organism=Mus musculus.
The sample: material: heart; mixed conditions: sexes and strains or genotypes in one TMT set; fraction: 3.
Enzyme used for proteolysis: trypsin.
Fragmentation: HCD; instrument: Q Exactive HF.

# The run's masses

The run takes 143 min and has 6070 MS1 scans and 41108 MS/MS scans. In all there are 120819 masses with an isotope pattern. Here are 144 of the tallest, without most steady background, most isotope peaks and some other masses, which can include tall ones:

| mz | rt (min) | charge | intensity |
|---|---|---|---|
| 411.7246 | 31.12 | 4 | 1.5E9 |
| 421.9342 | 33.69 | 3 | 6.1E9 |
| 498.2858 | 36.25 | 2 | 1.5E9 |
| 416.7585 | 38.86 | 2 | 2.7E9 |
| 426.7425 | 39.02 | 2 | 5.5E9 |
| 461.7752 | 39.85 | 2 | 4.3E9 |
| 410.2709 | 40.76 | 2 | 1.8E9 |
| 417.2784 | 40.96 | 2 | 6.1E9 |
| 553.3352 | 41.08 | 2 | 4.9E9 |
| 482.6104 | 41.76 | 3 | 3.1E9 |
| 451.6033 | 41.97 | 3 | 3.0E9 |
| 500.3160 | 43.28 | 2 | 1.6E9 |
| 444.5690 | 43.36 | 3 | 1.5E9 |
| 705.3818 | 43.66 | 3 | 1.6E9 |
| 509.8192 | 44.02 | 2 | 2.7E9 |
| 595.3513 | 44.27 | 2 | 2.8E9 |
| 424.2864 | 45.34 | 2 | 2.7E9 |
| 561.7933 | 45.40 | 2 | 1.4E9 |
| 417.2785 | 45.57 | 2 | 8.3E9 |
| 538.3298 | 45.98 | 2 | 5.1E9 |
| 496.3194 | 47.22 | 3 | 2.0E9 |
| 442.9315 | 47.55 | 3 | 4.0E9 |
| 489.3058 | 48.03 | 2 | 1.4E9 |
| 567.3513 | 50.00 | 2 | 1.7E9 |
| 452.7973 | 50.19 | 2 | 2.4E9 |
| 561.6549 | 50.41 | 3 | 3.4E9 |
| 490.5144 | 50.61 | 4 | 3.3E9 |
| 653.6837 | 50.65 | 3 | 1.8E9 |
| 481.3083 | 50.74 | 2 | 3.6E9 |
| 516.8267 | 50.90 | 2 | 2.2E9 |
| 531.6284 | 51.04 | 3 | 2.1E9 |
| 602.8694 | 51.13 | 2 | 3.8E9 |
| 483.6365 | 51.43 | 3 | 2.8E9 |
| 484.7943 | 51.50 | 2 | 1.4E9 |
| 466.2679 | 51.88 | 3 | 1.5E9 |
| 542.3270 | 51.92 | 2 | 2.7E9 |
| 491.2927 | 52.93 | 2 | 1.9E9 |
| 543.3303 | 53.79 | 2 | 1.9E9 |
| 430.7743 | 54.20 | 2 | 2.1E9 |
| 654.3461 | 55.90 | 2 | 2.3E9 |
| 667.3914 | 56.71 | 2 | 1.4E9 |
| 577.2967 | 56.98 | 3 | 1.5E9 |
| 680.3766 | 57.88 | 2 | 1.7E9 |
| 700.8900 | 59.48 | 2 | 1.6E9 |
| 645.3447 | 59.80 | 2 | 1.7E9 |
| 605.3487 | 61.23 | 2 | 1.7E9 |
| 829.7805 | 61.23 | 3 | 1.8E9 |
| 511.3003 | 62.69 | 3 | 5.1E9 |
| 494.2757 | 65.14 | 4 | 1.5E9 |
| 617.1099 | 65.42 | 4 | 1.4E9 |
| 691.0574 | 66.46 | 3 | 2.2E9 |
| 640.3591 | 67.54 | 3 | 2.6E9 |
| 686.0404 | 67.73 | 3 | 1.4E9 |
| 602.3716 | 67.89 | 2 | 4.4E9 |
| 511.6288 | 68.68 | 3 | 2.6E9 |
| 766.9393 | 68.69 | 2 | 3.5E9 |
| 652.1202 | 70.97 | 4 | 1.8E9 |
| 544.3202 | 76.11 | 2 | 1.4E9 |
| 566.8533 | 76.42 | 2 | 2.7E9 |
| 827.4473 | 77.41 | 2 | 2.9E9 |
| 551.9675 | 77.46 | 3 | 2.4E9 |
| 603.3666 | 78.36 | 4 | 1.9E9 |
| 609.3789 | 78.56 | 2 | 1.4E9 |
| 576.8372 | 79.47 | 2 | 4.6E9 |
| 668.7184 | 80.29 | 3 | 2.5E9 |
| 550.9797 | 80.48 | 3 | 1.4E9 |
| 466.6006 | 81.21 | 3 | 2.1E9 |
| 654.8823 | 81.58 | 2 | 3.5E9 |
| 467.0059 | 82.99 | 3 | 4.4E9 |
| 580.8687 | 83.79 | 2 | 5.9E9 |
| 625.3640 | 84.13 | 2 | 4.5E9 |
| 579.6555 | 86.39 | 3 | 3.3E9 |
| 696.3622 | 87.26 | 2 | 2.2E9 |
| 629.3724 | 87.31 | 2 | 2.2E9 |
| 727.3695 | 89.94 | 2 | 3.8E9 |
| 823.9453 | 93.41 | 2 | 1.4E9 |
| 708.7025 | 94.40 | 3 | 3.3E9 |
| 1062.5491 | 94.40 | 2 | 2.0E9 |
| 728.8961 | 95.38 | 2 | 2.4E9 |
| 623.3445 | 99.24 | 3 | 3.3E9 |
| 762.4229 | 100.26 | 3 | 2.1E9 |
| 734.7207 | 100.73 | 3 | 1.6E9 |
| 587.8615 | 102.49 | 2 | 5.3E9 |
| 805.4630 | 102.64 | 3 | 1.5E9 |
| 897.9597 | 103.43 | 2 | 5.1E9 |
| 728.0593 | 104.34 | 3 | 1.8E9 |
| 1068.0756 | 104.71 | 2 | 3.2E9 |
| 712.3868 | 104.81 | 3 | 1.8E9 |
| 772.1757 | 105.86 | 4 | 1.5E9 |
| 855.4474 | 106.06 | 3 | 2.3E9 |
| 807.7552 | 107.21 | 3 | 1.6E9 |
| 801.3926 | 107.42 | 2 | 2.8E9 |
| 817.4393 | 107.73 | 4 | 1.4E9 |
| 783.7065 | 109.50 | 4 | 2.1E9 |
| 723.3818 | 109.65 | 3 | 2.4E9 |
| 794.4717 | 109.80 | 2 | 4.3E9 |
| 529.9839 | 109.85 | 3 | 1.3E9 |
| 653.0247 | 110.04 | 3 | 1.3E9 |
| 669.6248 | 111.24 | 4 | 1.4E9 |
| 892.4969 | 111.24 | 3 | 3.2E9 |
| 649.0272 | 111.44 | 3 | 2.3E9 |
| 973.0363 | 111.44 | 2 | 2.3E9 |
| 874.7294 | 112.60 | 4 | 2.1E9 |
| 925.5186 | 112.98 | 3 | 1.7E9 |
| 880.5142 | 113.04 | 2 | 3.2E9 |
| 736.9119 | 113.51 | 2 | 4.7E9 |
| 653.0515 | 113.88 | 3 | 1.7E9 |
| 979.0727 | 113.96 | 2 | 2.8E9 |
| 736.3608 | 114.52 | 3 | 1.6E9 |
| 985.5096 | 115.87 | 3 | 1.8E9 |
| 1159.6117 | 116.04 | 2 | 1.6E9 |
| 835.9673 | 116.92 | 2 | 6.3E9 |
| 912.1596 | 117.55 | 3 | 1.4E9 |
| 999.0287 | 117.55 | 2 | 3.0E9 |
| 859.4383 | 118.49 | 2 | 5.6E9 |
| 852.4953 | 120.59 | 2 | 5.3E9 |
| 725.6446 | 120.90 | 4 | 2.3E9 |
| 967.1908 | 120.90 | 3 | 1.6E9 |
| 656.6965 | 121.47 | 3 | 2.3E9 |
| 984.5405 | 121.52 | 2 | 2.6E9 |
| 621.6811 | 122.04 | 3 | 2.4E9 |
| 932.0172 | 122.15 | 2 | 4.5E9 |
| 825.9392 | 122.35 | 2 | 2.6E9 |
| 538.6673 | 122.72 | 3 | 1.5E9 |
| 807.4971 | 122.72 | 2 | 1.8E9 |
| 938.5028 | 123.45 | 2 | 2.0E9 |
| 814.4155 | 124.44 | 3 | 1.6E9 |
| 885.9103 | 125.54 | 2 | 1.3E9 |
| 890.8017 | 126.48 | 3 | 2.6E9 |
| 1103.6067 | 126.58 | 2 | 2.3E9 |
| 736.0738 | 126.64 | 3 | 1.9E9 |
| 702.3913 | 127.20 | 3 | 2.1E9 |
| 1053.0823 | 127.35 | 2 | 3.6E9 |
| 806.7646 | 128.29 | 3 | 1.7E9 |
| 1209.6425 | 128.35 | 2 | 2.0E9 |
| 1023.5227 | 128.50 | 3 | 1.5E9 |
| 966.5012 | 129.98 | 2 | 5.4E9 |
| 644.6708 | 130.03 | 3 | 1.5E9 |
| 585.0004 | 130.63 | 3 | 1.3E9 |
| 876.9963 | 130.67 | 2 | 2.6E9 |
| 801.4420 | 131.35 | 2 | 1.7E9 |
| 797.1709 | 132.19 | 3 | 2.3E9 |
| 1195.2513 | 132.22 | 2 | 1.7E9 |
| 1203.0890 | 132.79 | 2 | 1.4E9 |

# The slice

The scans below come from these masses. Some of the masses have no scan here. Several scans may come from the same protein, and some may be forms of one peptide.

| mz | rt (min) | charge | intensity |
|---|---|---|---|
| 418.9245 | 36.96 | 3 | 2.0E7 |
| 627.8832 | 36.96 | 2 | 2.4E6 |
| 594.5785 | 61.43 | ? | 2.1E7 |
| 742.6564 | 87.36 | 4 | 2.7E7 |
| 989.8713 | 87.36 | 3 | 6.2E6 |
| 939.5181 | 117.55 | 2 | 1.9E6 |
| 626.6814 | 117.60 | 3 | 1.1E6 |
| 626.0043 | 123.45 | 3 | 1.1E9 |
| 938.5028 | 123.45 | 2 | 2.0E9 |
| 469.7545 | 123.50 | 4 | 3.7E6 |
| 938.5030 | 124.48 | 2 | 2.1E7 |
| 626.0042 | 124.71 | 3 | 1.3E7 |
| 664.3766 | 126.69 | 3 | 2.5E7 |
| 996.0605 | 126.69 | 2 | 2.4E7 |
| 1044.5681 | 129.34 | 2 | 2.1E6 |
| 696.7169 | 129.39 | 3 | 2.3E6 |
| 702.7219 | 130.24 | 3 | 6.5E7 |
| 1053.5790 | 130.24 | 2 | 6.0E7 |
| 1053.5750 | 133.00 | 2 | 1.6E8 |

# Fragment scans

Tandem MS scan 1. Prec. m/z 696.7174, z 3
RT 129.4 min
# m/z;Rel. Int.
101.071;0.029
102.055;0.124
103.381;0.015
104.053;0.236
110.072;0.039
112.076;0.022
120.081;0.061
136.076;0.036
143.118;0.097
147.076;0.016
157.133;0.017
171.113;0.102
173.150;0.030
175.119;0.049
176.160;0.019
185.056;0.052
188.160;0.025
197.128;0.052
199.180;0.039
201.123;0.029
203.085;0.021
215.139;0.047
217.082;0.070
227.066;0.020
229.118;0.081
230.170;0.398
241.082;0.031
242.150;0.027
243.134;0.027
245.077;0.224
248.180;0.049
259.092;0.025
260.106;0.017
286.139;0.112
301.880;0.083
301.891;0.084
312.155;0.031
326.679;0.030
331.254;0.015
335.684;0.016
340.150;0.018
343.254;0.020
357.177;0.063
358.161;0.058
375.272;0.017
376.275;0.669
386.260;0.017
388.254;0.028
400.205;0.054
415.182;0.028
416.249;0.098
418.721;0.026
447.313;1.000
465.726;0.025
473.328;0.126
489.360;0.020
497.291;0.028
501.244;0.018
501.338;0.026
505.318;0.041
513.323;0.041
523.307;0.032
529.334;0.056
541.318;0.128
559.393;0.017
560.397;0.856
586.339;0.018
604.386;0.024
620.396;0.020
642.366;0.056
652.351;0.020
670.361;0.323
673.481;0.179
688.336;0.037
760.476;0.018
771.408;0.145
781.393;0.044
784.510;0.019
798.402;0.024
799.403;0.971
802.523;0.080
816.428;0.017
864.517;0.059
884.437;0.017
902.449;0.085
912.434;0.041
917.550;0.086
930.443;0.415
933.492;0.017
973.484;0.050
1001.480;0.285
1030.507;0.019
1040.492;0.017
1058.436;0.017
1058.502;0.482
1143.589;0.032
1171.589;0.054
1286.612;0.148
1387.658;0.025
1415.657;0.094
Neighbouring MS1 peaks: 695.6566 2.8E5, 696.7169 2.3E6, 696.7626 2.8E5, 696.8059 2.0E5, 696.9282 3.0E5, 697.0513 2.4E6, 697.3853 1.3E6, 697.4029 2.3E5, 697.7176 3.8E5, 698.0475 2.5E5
Match: (+229.16)-N(-17.03)LTEEMAGLDEIIAK(+229.16) - moderate
Source protein: Myosin-6 (Myh6, Q02566), if the peptide is right
What each peak is:
y1	376.275
y2	447.313
y3	560.397
y4	673.481
y5	802.523
y6	917.550
b3	541.318
b4	670.361
b5	799.403
b6	930.443
b7	1001.480
b8	1058.502
b9	1171.589
b10	1286.612
b11	1415.657
y5-H2O	784.510
y13-NH3++	816.428
b3-H2O	523.307
b4-H2O	652.351
b5-H2O	781.393
b6-H2O	912.434
b8-H2O	1040.492
a3	513.323
a4	642.366
a5	771.408
a6	902.449
a7	973.484
a8	1030.507
a9	1143.589
a11	1387.658
int GL-CO	143.118
int GL	171.113
int LT-H2O	197.128
int LD-CO	201.123
int MA	203.085
int LT	215.139
int DE-CO	217.082
int DE-H2O	227.066
int LD	229.118
int EE-H2O	241.082
int AGL	242.150
int EI	243.134
int DE	245.077
int EE	259.092
int MAG	260.106
int GLD	286.139
int LDE-H2O	340.150
int AGLD	357.177
int LDE	358.161
int GLDE	415.182
immonium E	102.055
immonium M	104.053
tag ion	230.170

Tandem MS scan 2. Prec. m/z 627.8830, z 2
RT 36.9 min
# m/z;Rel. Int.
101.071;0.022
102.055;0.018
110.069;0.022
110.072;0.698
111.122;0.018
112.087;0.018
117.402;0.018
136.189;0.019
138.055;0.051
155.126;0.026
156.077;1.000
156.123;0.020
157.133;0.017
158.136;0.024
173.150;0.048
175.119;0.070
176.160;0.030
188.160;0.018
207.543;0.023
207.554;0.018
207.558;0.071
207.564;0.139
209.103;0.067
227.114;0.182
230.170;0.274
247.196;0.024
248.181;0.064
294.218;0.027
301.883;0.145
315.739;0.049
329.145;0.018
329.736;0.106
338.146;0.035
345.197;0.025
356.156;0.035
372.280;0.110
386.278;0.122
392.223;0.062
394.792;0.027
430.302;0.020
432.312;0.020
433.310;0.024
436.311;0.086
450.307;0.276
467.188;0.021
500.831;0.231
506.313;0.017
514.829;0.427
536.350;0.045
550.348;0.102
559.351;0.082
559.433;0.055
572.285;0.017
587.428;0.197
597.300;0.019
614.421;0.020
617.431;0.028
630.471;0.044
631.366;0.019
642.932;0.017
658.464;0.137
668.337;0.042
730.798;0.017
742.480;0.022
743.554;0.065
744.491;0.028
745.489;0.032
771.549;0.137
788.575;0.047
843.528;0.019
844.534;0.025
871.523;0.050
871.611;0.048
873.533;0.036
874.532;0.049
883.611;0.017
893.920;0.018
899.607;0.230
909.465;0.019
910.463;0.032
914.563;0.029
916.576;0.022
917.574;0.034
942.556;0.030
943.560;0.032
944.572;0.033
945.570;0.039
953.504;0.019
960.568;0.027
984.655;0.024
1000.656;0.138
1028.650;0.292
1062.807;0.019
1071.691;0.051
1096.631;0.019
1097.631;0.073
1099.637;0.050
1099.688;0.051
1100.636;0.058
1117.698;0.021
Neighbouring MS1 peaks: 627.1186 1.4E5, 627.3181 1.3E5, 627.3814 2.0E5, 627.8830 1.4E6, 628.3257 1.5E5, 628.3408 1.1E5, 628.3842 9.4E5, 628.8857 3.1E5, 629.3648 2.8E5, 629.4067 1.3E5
Match: (+229.16)-K(+229.16)ALQEAH - very strong
Source protein: Myosin-6 (Myh6, Q02566) (or a close relative)
What each peak is:
y1	156.077
y2	227.114
y3	356.156
y5	597.300
y6	668.337
b1	587.428
b2	658.464
b3	771.549
b4	899.607
b4++	450.307
b5	1028.650
b5++	514.829
b6	1099.688
b6++	550.348
y2-H2O	209.103
y3-H2O	338.146
y4-NH3	467.188
b5-NH3++	506.313
a1	559.433
a2	630.471
a3	743.554
a4	871.611
a5	1000.656
a6	1071.691
int QEA	329.145
immonium Q	101.071
immonium E	102.055
immonium H	110.072
tag ion	230.170

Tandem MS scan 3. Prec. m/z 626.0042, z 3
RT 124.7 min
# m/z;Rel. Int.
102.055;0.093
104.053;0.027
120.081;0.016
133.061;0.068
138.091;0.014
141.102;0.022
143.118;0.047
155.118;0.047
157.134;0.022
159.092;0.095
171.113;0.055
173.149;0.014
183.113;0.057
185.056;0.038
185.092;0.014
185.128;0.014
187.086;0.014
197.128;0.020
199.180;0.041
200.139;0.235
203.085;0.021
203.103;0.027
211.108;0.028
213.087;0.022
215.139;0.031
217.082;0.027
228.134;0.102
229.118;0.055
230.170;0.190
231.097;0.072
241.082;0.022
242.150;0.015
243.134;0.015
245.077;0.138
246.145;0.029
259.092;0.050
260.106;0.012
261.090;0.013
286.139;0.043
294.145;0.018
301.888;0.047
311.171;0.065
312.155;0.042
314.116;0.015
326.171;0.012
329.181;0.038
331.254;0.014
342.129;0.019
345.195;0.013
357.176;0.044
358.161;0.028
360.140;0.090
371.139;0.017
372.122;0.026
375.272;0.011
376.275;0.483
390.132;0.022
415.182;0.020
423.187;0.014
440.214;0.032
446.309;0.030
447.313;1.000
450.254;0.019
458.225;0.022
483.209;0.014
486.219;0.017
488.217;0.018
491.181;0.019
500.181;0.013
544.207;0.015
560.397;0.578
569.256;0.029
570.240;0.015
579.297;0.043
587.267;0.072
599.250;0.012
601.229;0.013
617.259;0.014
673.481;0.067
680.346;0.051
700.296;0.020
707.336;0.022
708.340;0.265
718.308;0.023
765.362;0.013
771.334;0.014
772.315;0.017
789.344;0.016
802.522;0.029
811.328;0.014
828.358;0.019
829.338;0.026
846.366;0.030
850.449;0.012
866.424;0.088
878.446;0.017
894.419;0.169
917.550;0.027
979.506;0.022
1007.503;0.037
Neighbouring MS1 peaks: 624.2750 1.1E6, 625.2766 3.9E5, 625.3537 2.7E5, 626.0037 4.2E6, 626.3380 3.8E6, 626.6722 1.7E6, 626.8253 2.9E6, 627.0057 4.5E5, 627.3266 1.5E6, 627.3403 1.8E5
Match: NLTEEMAGLDEIIAK(+229.16) - very strong
Source protein: Myosin-6 (Myh6, Q02566)
What each peak is:
y1	376.275
y2	447.313
y3	560.397
y4	673.481
y5	802.522
y6	917.550
b2	228.134
b3	329.181
b4	458.225
b5	587.267
b6	718.308
b7	789.344
b8	846.366
b2-NH3	211.108
b3-H2O	311.171
b3-NH3	312.155
b4-H2O	440.214
b5-H2O	569.256
b5-NH3	570.240
b6-H2O	700.296
b7-H2O	771.334
b7-NH3	772.315
b8-H2O	828.358
b8-NH3	829.338
a2	200.139
int GL-CO	143.118
int IA-CO	157.134
int GL	171.113
int IA	185.128
int LT-H2O	197.128
int MA	203.085
int TE-CO	203.103
int TE-H2O	213.087
int LT	215.139
int DE-CO	217.082
int LD	229.118
int TE	231.097
int EE-H2O	241.082
int AGL	242.150
int EI	243.134
int DE	245.077
int EE	259.092
int MAG	260.106
int EM	261.090
int GLD	286.139
int TEE-H2O	342.129
int AGLD	357.176
int LDE	358.161
int TEE	360.140
int EEM-H2O	372.122
int EEM	390.132
int GLDE	415.182
int TEEM	491.181
immonium E	102.055
immonium M	104.053
tag ion	230.170

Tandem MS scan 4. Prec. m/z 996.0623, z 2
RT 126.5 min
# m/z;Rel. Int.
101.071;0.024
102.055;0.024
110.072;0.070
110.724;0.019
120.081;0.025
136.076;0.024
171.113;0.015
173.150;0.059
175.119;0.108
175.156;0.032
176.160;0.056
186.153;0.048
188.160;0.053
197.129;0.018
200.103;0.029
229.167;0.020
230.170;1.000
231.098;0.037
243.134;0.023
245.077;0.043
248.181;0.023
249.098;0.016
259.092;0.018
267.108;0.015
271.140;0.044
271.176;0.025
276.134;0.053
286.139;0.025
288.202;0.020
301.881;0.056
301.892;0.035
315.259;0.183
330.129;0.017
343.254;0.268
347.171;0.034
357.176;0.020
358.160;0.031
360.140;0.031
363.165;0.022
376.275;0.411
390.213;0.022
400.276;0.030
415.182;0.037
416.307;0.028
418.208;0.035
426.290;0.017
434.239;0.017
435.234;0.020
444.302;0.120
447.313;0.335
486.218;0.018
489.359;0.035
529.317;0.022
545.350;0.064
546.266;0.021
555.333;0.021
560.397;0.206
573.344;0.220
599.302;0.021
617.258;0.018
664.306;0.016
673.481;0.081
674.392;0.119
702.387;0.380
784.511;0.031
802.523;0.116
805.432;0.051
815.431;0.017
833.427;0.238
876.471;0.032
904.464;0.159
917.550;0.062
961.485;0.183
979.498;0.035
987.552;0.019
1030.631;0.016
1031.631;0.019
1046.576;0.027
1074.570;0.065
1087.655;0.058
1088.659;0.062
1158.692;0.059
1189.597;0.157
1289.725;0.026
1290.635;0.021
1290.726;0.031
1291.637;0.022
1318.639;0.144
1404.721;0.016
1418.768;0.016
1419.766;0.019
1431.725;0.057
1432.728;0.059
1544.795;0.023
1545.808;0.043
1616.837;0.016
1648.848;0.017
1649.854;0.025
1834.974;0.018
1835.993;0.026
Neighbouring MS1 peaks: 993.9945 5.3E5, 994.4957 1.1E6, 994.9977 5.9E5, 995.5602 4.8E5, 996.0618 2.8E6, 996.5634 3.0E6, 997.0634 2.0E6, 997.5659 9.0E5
Against scan 3, the neutral mass is about 115.12 Da heavier. Recurring here: scan 3's y1, y2, y3, y4, y5 and y6. Shifted by that mass: scan 3's b2 to 343.254 (b1 here), b3 to 444.302 (b2 here), b4 to 573.344 (b3 here), b5 to 702.387 (b4 here), b6 to 833.427 (b5 here).
Match: (+229.16)-LTEEMAGLDEIIAK(+229.16) - very strong
Source protein: Myosin-6 (Myh6, Q02566)
What each peak is:
y1	376.275
y2	447.313
y3	560.397
y4	673.481
y5	802.523
y6	917.550
y7	1030.631
y8	1087.655
y9	1158.692
y10	1289.725
y11	1418.768
b1	343.254
b2	444.302
b3	573.344
b4	702.387
b5	833.427
b6	904.464
b7	961.485
b8	1074.570
b9	1189.597
b10	1318.639
b11	1431.725
b12	1544.795
y5-H2O	784.511
b2-H2O	426.290
b3-H2O	555.333
a1	315.259
a2	416.307
a3	545.350
a4	674.392
a5	805.432
a6	876.471
a8	1046.576
p-NH3++	987.552
int GL	171.113
int TE	231.098
int EI	243.134
int DE	245.077
int EE	259.092
int GLD	286.139
int AGLD	357.176
int LDE	358.160
int TEE	360.140
int GLDE	415.182
immonium E	102.055
tag ion	230.170
y7 isotope	1031.631
y8 isotope	1088.659
y10 isotope	1290.726
y11 isotope	1419.766
b11 isotope	1432.728

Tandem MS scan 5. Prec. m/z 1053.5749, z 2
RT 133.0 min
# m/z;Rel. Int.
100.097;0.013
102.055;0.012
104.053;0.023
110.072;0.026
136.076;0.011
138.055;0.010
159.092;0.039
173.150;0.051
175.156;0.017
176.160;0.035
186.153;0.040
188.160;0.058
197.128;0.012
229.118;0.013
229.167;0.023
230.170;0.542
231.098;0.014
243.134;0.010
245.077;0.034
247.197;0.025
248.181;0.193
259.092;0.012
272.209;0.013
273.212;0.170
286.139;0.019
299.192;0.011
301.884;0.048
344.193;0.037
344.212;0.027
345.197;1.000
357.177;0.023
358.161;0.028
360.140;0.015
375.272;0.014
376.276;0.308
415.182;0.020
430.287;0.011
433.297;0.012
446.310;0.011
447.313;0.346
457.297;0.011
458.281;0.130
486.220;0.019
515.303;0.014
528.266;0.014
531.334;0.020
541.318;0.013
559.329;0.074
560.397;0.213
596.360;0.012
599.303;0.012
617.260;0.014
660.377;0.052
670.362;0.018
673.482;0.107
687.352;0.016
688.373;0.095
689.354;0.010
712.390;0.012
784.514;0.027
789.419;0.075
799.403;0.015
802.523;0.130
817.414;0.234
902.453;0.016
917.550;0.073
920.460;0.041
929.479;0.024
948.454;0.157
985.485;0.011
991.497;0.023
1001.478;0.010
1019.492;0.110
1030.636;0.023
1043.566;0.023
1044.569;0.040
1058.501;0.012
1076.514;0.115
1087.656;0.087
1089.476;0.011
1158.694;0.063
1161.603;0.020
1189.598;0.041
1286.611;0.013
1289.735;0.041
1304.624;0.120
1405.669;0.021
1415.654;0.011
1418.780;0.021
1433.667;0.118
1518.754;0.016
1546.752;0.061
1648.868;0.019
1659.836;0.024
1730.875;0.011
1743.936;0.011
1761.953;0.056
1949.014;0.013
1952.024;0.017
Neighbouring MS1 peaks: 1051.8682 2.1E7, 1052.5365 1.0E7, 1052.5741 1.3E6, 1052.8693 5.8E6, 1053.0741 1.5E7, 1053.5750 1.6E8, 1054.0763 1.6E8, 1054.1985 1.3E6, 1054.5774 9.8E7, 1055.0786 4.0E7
Compared with scan 3, this peptide measures about 230.14 Da heavier. Shared peaks include scan 3's y1, y2, y3, y4, y5 and y6. Shifted by that mass: that scan's b2 to 458.281, b3 to 559.329, b4 to 688.373, b5 to 817.414, b6 to 948.454.
Match: (+229.16)-N(+0.98)LTEEMAGLDEIIAK(+229.16) - very strong
Source protein: Myosin-6 (Myh6, Q02566)
What each peak is:
y1	376.276
y2	447.313
y3	560.397
y4	673.482
y5	802.523
y6	917.550
y7	1030.636
y8	1087.656
y9	1158.694
y10	1289.735
y11	1418.780
y13	1648.868
y14	1761.953
b1	345.197
b2	458.281
b3	559.329
b4	688.373
b5	817.414
b6	948.454
b7	1019.492
b8	1076.514
b9	1189.598
b10	1304.624
b11	1433.667
b12	1546.752
b13	1659.836
b14	1730.875
y5-H2O	784.514
y14-H2O	1743.936
b3-H2O	541.318
b4-H2O	670.362
b5-H2O	799.403
b7-H2O	1001.478
b8-H2O	1058.501
b10-H2O	1286.611
b11-H2O	1415.654
a2	430.287
a3	531.334
a4	660.377
a5	789.419
a6	920.460
a7	991.497
a9	1161.603
a11	1405.669
a12	1518.754
p-H2O++	1044.569
int LD	229.118
int TE	231.098
int EI	243.134
int DE	245.077
int EE	259.092
int GLD	286.139
int AGLD	357.177
int LDE	358.161
int TEE	360.140
int GLDE	415.182
immonium E	102.055
immonium M	104.053
tag ion	230.170

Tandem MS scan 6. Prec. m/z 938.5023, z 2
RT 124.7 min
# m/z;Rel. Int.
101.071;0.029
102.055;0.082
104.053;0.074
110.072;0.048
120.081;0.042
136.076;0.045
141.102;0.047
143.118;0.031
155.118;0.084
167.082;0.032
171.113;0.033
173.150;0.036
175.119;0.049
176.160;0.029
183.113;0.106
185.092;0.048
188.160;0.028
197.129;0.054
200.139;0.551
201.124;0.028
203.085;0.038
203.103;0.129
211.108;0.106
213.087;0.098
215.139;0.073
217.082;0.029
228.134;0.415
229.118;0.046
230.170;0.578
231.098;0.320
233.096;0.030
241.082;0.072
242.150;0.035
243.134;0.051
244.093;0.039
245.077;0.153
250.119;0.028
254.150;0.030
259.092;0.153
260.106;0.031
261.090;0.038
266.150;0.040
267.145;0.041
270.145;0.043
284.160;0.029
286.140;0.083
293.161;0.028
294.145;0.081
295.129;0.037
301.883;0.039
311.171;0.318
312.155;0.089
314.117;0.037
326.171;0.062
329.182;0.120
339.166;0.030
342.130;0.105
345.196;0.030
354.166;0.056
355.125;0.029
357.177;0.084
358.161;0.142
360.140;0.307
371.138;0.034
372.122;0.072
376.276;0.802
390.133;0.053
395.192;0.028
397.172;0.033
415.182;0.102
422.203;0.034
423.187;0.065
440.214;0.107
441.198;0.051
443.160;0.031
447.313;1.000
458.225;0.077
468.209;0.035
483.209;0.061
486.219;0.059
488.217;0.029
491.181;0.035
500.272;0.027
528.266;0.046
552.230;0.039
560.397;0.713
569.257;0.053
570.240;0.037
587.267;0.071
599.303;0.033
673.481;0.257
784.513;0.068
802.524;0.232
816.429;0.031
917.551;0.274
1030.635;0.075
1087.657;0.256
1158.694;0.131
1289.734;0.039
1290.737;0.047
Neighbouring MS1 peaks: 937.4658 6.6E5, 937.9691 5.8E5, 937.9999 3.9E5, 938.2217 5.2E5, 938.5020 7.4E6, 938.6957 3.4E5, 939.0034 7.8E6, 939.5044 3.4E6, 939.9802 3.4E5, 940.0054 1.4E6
Same neutral mass as scan 3, in a different charge state and at about the same time. Shared peaks include scan 3's b4, b5, y1, y2, y3, y4, y5 and y6.
Match: NLTEEMAGLDEIIAK(+229.16) - very strong
Source protein: Myosin-6 (Myh6, Q02566)
What each peak is:
y1	376.276
y2	447.313
y3	560.397
y4	673.481
y5	802.524
y6	917.551
y7	1030.635
y8	1087.657
y9	1158.694
y10	1289.734
b2	228.134
b3	329.182
b4	458.225
b5	587.267
y5-H2O	784.513
y13-NH3++	816.429
b2-NH3	211.108
b3-H2O	311.171
b3-NH3	312.155
b4-H2O	440.214
b4-NH3	441.198
b5-H2O	569.257
b5-NH3	570.240
a2	200.139
int GL-CO	143.118
int GL	171.113
int LT-H2O	197.129
int LD-CO	201.124
int MA	203.085
int TE-CO	203.103
int TE-H2O	213.087
int LT	215.139
int DE-CO	217.082
int LD	229.118
int TE	231.098
int EM-CO	233.096
int EE-H2O	241.082
int AGL	242.150
int EI	243.134
int DE	245.077
int EE	259.092
int MAG	260.106
int EM	261.090
int GLD	286.140
int TEE-H2O	342.130
int AGLD	357.177
int LDE	358.161
int TEE	360.140
int EEM-H2O	372.122
int EEM	390.133
int GLDE	415.182
int TEEM	491.181
immonium E	102.055
immonium M	104.053
tag ion	230.170
y10 isotope	1290.737

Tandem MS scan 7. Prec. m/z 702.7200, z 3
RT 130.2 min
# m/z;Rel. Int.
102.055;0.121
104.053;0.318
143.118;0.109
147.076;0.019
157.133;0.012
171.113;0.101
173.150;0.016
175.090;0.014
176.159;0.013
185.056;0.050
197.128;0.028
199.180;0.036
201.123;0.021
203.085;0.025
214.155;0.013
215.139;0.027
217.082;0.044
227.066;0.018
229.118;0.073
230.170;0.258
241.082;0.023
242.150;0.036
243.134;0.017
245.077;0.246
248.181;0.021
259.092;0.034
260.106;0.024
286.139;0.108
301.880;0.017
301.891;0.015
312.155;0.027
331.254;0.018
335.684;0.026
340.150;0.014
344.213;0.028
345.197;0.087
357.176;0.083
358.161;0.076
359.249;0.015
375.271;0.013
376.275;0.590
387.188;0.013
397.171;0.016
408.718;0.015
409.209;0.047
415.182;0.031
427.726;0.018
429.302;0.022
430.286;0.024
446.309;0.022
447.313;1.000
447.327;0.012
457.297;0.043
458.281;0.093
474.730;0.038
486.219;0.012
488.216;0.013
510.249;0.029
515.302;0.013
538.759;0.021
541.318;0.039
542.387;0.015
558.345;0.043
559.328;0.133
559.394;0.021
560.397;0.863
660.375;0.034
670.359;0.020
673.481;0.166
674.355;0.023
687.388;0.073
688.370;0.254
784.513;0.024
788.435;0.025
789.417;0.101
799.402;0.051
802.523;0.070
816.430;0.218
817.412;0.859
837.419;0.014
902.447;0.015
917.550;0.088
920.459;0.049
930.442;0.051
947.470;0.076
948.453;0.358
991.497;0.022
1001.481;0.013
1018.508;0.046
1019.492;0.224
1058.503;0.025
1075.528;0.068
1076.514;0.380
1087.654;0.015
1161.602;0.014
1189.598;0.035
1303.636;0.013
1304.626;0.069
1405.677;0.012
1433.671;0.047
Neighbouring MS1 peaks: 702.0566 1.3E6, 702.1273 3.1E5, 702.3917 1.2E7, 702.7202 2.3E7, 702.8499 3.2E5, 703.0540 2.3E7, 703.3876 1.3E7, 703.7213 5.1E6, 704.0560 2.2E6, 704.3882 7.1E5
The same neutral mass as scan 5, in a different charge state, but 3 min earlier. Shared peaks include scan 5's b11, y1, y2, y3, y4, y5, y6 and y8.
Match: (+229.16)-N(+0.98)LTEEMAGLDEIIAK(+229.16) - very strong
Source protein: Myosin-6 (Myh6, Q02566)
What each peak is:
y1	376.275
y2	447.313
y3	560.397
y4	673.481
y5	802.523
y6	917.550
y8	1087.654
b1	345.197
b2	458.281
b3	559.328
b4	688.370
b5	817.412
b6	948.453
b7	1019.492
b8	1076.514
b9	1189.598
b10	1304.626
b11	1433.671
y1-NH3	359.249
y2-H2O	429.302
y3-H2O	542.387
y5-H2O	784.513
y13-NH3++	816.430
b3-H2O	541.318
b4-H2O	670.359
b5-H2O	799.402
b6-H2O	930.442
b7-H2O	1001.481
b8-H2O	1058.503
a2	430.286
a4	660.375
a5	789.417
a6	920.459
a7	991.497
a9	1161.602
a11	1405.677
int GL-CO	143.118
int GL	171.113
int MA-CO	175.090
int LT-H2O	197.128
int LD-CO	201.123
int MA	203.085
int LT	215.139
int DE-CO	217.082
int DE-H2O	227.066
int LD	229.118
int EE-H2O	241.082
int AGL	242.150
int EI	243.134
int DE	245.077
int EE	259.092
int MAG	260.106
int GLD	286.139
int LDE-H2O	340.150
int AGLD	357.176
int LDE	358.161
int GLDE	415.182
immonium E	102.055
immonium M	104.053
tag ion	230.170

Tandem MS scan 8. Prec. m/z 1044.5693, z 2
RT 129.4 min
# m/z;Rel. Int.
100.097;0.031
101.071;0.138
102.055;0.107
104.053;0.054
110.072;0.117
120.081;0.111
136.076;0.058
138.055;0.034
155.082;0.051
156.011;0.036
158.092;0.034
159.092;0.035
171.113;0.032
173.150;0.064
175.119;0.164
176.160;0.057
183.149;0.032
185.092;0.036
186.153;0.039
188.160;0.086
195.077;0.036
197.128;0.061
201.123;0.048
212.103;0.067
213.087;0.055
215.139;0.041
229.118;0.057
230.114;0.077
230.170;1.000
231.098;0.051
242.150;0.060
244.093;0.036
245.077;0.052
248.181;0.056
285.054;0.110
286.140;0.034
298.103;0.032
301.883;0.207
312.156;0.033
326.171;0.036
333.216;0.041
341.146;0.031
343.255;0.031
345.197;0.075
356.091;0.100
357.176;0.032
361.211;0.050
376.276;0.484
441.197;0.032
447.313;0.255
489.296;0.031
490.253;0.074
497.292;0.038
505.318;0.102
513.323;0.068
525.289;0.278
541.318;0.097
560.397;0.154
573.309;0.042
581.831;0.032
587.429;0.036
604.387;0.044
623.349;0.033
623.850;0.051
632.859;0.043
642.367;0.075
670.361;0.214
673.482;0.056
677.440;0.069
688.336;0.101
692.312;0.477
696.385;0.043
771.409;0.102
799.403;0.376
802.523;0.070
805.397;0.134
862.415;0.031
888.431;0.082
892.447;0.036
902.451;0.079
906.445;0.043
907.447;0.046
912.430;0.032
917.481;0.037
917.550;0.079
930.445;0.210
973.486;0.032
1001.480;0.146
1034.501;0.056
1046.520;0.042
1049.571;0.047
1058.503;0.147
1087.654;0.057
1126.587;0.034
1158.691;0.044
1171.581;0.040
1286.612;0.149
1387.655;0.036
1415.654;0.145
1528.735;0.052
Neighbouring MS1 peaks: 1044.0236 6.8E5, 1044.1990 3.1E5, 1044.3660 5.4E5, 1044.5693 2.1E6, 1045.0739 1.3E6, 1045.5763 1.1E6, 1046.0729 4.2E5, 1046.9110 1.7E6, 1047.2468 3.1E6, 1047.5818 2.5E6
Relative to scan 3, the neutral mass is about 212.13 Da heavier. Recurring here: scan 3's y1, y2, y3, y4, y5 and y6. Shifted by that mass: that scan's b3 to 541.318, b4 to 670.361, b5 to 799.403, b6 to 930.445, b7 to 1001.480.
Match: (+229.16)-N(-17.03)LTEEMAGLDEIIAK(+229.16) - moderate
Source protein: Myosin-6 (Myh6, Q02566), if the peptide is right
What each peak is:
y1	376.276
y2	447.313
y3	560.397
y4	673.482
y5	802.523
y6	917.550
y8	1087.654
y9	1158.691
b3	541.318
b4	670.361
b5	799.403
b6	930.445
b7	1001.480
b8	1058.503
b9	1171.581
b10	1286.612
b11	1415.654
b12	1528.735
b6-H2O	912.430
a3	513.323
a4	642.367
a5	771.409
a6	902.451
a7	973.486
a11	1387.655
int AGL	242.150
int GLD	286.140
int AGLD	357.176
immonium E	102.055
immonium M	104.053
tag ion	230.170

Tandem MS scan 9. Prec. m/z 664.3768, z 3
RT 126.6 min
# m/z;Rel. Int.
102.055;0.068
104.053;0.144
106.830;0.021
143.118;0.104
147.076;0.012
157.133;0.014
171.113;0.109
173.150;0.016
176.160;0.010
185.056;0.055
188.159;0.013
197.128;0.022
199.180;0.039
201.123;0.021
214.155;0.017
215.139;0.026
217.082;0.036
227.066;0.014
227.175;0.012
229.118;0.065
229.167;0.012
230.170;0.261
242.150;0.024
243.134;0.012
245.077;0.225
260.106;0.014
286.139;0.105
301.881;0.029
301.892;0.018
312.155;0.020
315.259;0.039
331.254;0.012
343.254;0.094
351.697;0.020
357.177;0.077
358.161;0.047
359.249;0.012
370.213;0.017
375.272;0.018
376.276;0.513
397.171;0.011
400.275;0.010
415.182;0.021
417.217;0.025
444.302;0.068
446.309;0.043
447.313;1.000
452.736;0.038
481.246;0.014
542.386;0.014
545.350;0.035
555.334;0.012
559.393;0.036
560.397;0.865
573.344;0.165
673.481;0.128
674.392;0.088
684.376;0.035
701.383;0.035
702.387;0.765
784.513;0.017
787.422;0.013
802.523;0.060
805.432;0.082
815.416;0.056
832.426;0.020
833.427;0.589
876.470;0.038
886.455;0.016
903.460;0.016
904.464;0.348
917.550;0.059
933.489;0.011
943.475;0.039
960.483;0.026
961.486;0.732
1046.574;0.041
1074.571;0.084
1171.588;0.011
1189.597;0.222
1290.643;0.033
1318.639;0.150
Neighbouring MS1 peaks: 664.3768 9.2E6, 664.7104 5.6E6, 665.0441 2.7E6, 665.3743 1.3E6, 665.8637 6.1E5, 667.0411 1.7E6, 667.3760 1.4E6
Same neutral mass as scan 4, at another charge and at about the same time. The peaks in common include scan 4's b9, b10, y1, y2, y3, y4, y5 and y6.
Match: (+229.16)-LTEEMAGLDEIIAK(+229.16) - very strong
Source protein: Myosin-6 (Myh6, Q02566)
What each peak is:
y1	376.276
y2	447.313
y3	560.397
y4	673.481
y5	802.523
y6	917.550
b1	343.254
b2	444.302
b3	573.344
b4	702.387
b5	833.427
b6	904.464
b7	961.486
b8	1074.571
b9	1189.597
b10	1318.639
y1-NH3	359.249
y3-H2O	542.386
y5-H2O	784.513
y11-NH3++	701.383
b3-H2O	555.334
b4-H2O	684.376
b5-H2O	815.416
b6-H2O	886.455
b7-H2O	943.475
b9-H2O	1171.588
a1	315.259
a3	545.350
a4	674.392
a5	805.432
a6	876.470
a7	933.489
a8	1046.574
a10	1290.643
int GL-CO	143.118
int GL	171.113
int II-CO	199.180
int LD-CO	201.123
int EI-CO	215.139
int DE-CO	217.082
int DE-H2O	227.066
int II	227.175
int LD	229.118
int AGL	242.150
int EI	243.134
int DE	245.077
int MAG	260.106
int GLD	286.139
int AGLD	357.177
int LDE	358.161
int GLDE	415.182
immonium E	102.055
immonium M	104.053
tag ion	230.170

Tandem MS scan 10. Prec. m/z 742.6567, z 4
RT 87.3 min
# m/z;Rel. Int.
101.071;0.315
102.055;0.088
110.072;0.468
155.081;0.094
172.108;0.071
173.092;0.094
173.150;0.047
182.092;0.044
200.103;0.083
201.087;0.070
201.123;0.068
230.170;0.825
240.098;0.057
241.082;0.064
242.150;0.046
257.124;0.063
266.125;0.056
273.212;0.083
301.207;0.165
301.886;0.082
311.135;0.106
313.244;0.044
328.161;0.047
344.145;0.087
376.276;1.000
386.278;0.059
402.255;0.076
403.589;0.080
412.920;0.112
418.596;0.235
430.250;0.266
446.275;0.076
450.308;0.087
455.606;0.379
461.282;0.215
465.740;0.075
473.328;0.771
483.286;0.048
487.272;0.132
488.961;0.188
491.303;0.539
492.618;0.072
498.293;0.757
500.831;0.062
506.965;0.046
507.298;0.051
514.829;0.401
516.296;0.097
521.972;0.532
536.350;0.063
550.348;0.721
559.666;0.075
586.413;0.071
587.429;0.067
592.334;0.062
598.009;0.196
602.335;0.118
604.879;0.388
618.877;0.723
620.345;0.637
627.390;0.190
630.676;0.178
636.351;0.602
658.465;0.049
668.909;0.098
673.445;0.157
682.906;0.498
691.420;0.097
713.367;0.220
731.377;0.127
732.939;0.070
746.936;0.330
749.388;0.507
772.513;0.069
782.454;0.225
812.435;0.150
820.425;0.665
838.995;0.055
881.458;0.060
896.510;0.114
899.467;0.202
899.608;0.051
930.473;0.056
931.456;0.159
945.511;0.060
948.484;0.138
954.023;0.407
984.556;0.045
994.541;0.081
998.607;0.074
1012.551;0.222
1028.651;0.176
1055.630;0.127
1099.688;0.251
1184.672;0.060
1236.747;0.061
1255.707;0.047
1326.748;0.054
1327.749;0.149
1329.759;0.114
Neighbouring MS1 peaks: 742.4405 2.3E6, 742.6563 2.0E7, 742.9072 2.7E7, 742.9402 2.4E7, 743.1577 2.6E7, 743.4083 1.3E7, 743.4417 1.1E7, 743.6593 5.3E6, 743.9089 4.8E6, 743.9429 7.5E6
Compared with scan 2, this peptide measures about 1712.85 Da heavier. The peaks in common include scan 2's b1, b2, b4, b4++, b5, b5++, b6 and b6++.
Match: (+229.16)-K(+229.16)ALQEAHQQALDDLQAEEDK(+229.16) - very strong
Source protein: Myosin-6 (Myh6, Q02566) (or a close relative)
What each peak is:
y1	376.276
y2	491.303
y3	620.345
y4	749.388
y5	820.425
y6	948.484
b1	587.429
b2	658.465
b3++	386.278
b4	899.608
b4++	450.308
b5	1028.651
b5++	514.829
b6	1099.688
b6++	550.348
b7	1236.747
b7++	618.877
b7+++	412.920
b8++	682.906
b8+++	455.606
b9++	746.936
b9+++	498.293
b10++	782.454
b10+++	521.972
b11++	838.995
b11+++	559.666
b12++	896.510
b12+++	598.009
b13++	954.023
b13+++	636.351
y3-H2O	602.335
y4-H2O	731.377
y6-H2O	930.473
y6-NH3	931.456
y6-H2O++	465.740
b13-NH3++	945.511
int QA-CO	172.108
int EA-CO	173.092
int QA	200.103
int EA	201.087
int LQ	242.150
int QQ	257.124
int HQ	266.125
int QQA	328.161
int LDD	344.145
immonium Q	101.071
immonium E	102.055
immonium H	110.072
tag ion	230.170
Likely also present: (+229.16)-AEGPEVSLPK(+229.16) (2+, m/z 742.94): b2 430.250, y2 473.328, b3 487.272, y3 586.413, y4 673.445, b5 713.367, y5 772.513, b6 812.435, b7 899.467, y7 998.607, b8 1012.551, y8 1055.630, y9 1184.672

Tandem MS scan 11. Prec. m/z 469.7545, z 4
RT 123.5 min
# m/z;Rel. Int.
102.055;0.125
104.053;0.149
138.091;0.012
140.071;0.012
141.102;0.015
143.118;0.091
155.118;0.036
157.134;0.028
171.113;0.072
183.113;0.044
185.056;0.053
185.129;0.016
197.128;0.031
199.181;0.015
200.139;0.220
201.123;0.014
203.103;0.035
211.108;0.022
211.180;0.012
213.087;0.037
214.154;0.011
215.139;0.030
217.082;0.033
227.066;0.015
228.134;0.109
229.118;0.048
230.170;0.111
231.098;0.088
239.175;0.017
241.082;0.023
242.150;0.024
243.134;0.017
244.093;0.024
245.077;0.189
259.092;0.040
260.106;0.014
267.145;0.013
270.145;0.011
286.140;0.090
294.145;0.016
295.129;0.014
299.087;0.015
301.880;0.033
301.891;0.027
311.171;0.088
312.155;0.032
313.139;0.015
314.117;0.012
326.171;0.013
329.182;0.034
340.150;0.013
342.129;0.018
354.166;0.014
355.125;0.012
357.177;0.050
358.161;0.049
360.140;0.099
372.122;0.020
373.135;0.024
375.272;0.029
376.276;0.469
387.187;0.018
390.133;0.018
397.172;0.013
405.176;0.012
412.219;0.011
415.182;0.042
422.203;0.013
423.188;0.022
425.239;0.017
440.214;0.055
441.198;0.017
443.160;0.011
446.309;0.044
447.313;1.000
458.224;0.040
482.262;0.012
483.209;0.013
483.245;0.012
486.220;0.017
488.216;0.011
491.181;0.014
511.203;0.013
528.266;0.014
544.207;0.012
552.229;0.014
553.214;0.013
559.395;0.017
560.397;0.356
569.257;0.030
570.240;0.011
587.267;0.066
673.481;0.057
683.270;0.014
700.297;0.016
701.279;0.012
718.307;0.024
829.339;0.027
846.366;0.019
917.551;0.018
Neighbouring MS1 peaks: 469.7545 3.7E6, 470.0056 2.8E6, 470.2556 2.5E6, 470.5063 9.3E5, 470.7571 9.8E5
Same neutral mass as scan 6, in a different charge state. The peaks in common include scan 6's b3, b4, b5, y1, y2, y3, y4 and y6.
Match: NLTEEMAGLDEIIAK(+229.16) - very strong
Source protein: Myosin-6 (Myh6, Q02566)
What each peak is:
y1	376.276
y2	447.313
y3	560.397
y4	673.481
y6	917.551
b2	228.134
b3	329.182
b4	458.224
b5	587.267
b6	718.307
b8	846.366
b2-NH3	211.108
b3-H2O	311.171
b3-NH3	312.155
b4-H2O	440.214
b4-NH3	441.198
b5-H2O	569.257
b5-NH3	570.240
b6-H2O	700.297
b6-NH3	701.279
b8-NH3	829.339
a2	200.139
int GL-CO	143.118
int IA-CO	157.134
int GL	171.113
int IA	185.129
int LT-H2O	197.128
int LD-CO	201.123
int TE-CO	203.103
int TE-H2O	213.087
int LT	215.139
int DE-CO	217.082
int DE-H2O	227.066
int LD	229.118
int TE	231.098
int EE-H2O	241.082
int AGL	242.150
int EI	243.134
int DE	245.077
int EE	259.092
int MAG	260.106
int GLD	286.140
int LDE-H2O	340.150
int TEE-H2O	342.129
int AGLD	357.177
int LDE	358.161
int TEE	360.140
int EEM-H2O	372.122
int EEM	390.133
int GLDE	415.182
int TEEM	491.181
immonium E	102.055
immonium M	104.053
tag ion	230.170

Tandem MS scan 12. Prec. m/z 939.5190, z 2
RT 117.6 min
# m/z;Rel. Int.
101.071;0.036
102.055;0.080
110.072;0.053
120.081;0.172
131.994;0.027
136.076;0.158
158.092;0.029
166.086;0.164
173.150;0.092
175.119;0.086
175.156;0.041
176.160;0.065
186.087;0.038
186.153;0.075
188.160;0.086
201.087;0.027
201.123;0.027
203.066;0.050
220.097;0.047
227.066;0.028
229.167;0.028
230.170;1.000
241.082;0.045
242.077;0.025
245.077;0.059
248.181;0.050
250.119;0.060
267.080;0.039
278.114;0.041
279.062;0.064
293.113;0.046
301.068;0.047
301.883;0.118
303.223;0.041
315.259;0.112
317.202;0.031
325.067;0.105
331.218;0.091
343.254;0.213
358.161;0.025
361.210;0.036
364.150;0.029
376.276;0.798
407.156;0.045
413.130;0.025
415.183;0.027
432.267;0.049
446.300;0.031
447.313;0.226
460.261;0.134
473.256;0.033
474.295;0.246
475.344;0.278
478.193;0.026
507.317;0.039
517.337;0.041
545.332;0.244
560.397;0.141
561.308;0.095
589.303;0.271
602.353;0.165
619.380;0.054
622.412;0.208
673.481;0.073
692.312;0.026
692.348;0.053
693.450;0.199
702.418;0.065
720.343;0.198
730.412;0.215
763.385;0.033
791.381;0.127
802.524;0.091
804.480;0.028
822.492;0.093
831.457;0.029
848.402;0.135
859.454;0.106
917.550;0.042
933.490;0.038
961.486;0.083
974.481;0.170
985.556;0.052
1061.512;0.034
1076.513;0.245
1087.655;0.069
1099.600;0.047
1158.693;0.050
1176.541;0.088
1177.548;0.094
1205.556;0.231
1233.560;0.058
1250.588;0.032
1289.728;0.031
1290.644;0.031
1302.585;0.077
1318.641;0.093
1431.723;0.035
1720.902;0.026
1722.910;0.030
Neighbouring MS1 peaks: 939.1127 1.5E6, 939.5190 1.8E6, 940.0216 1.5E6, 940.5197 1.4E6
Relative to scan 3, the neutral mass is about 2.03 Da heavier. Shared peaks include that scan's y1, y2, y3, y4, y5 and y6. Shifted by that mass: scan 3's b3 to 331.218 (b1 here), b4 to 460.261 (b2 here), b5 to 589.303 (b3 here), b6 to 720.343 (b4 here), b7 to 791.381 (b5 here).
Match: (+229.16)-TEEMAGLDEIIAK(+229.16) - very strong
Source protein: Myosin-6 (Myh6, Q02566)
What each peak is:
y1	376.276
y2	447.313
y3	560.397
y4	673.481
y5	802.524
y6	917.550
y8	1087.655
y9	1158.693
y10	1289.728
b1	331.218
b2	460.261
b3	589.303
b4	720.343
b5	791.381
b6	848.402
b7	961.486
b8	1076.513
b9	1205.556
b10	1318.641
b11	1431.723
a1	303.223
a2	432.267
a3	561.308
a4	692.348
a5	763.385
a7	933.490
a10	1290.644
int LDE	358.161
int GLDE	415.183
immonium E	102.055
tag ion	230.170

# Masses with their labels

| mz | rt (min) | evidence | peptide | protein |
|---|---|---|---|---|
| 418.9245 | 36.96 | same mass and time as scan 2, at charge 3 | (+229.16)-K(+229.16)ALQEAH | Myh6 (or a close relative) |
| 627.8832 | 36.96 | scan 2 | (+229.16)-K(+229.16)ALQEAH | Myh6 (or a close relative) |
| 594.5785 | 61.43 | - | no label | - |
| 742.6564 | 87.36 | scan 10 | (+229.16)-K(+229.16)ALQEAHQQALDDLQAEEDK(+229.16) | Myh6 (or a close relative) |
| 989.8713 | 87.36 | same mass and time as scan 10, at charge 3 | (+229.16)-K(+229.16)ALQEAHQQALDDLQAEEDK(+229.16) | Myh6 (or a close relative) |
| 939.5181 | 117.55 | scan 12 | (+229.16)-TEEMAGLDEIIAK(+229.16) | Myh6 |
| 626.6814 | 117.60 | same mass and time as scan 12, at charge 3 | (+229.16)-TEEMAGLDEIIAK(+229.16) | Myh6 |
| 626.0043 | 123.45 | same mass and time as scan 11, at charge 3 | NLTEEMAGLDEIIAK(+229.16) | Myh6 |
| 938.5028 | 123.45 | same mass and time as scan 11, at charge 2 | NLTEEMAGLDEIIAK(+229.16) | Myh6 |
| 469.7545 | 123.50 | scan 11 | NLTEEMAGLDEIIAK(+229.16) | Myh6 |
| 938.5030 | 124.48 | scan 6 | NLTEEMAGLDEIIAK(+229.16) | Myh6 |
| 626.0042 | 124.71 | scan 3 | NLTEEMAGLDEIIAK(+229.16) | Myh6 |
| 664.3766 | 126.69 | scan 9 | (+229.16)-LTEEMAGLDEIIAK(+229.16) | Myh6 |
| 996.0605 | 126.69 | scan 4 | (+229.16)-LTEEMAGLDEIIAK(+229.16) | Myh6 |
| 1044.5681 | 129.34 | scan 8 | (+229.16)-N(-17.03)LTEEMAGLDEIIAK(+229.16) (uncertain) | Myh6, if the peptide is right |
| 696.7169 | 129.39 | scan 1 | (+229.16)-N(-17.03)LTEEMAGLDEIIAK(+229.16) (uncertain) | Myh6, if the peptide is right |
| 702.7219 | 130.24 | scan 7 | (+229.16)-N(+0.98)LTEEMAGLDEIIAK(+229.16) | Myh6 |
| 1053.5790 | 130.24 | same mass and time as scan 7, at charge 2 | (+229.16)-N(+0.98)LTEEMAGLDEIIAK(+229.16) | Myh6 |
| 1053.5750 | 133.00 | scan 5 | (+229.16)-N(+0.98)LTEEMAGLDEIIAK(+229.16) | Myh6 |

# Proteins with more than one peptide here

- Scans 2, 3, 4, 5, 6, 7, 9, 10, 11 and 12: 5 peptides of Myosin-6 (Myh6, Q02566). These scans cover residues 979-993 and 999-1018 of its 1938 residues. 2 of the peptides could also come from a close relative. Scans 1 and 8 may belong here too.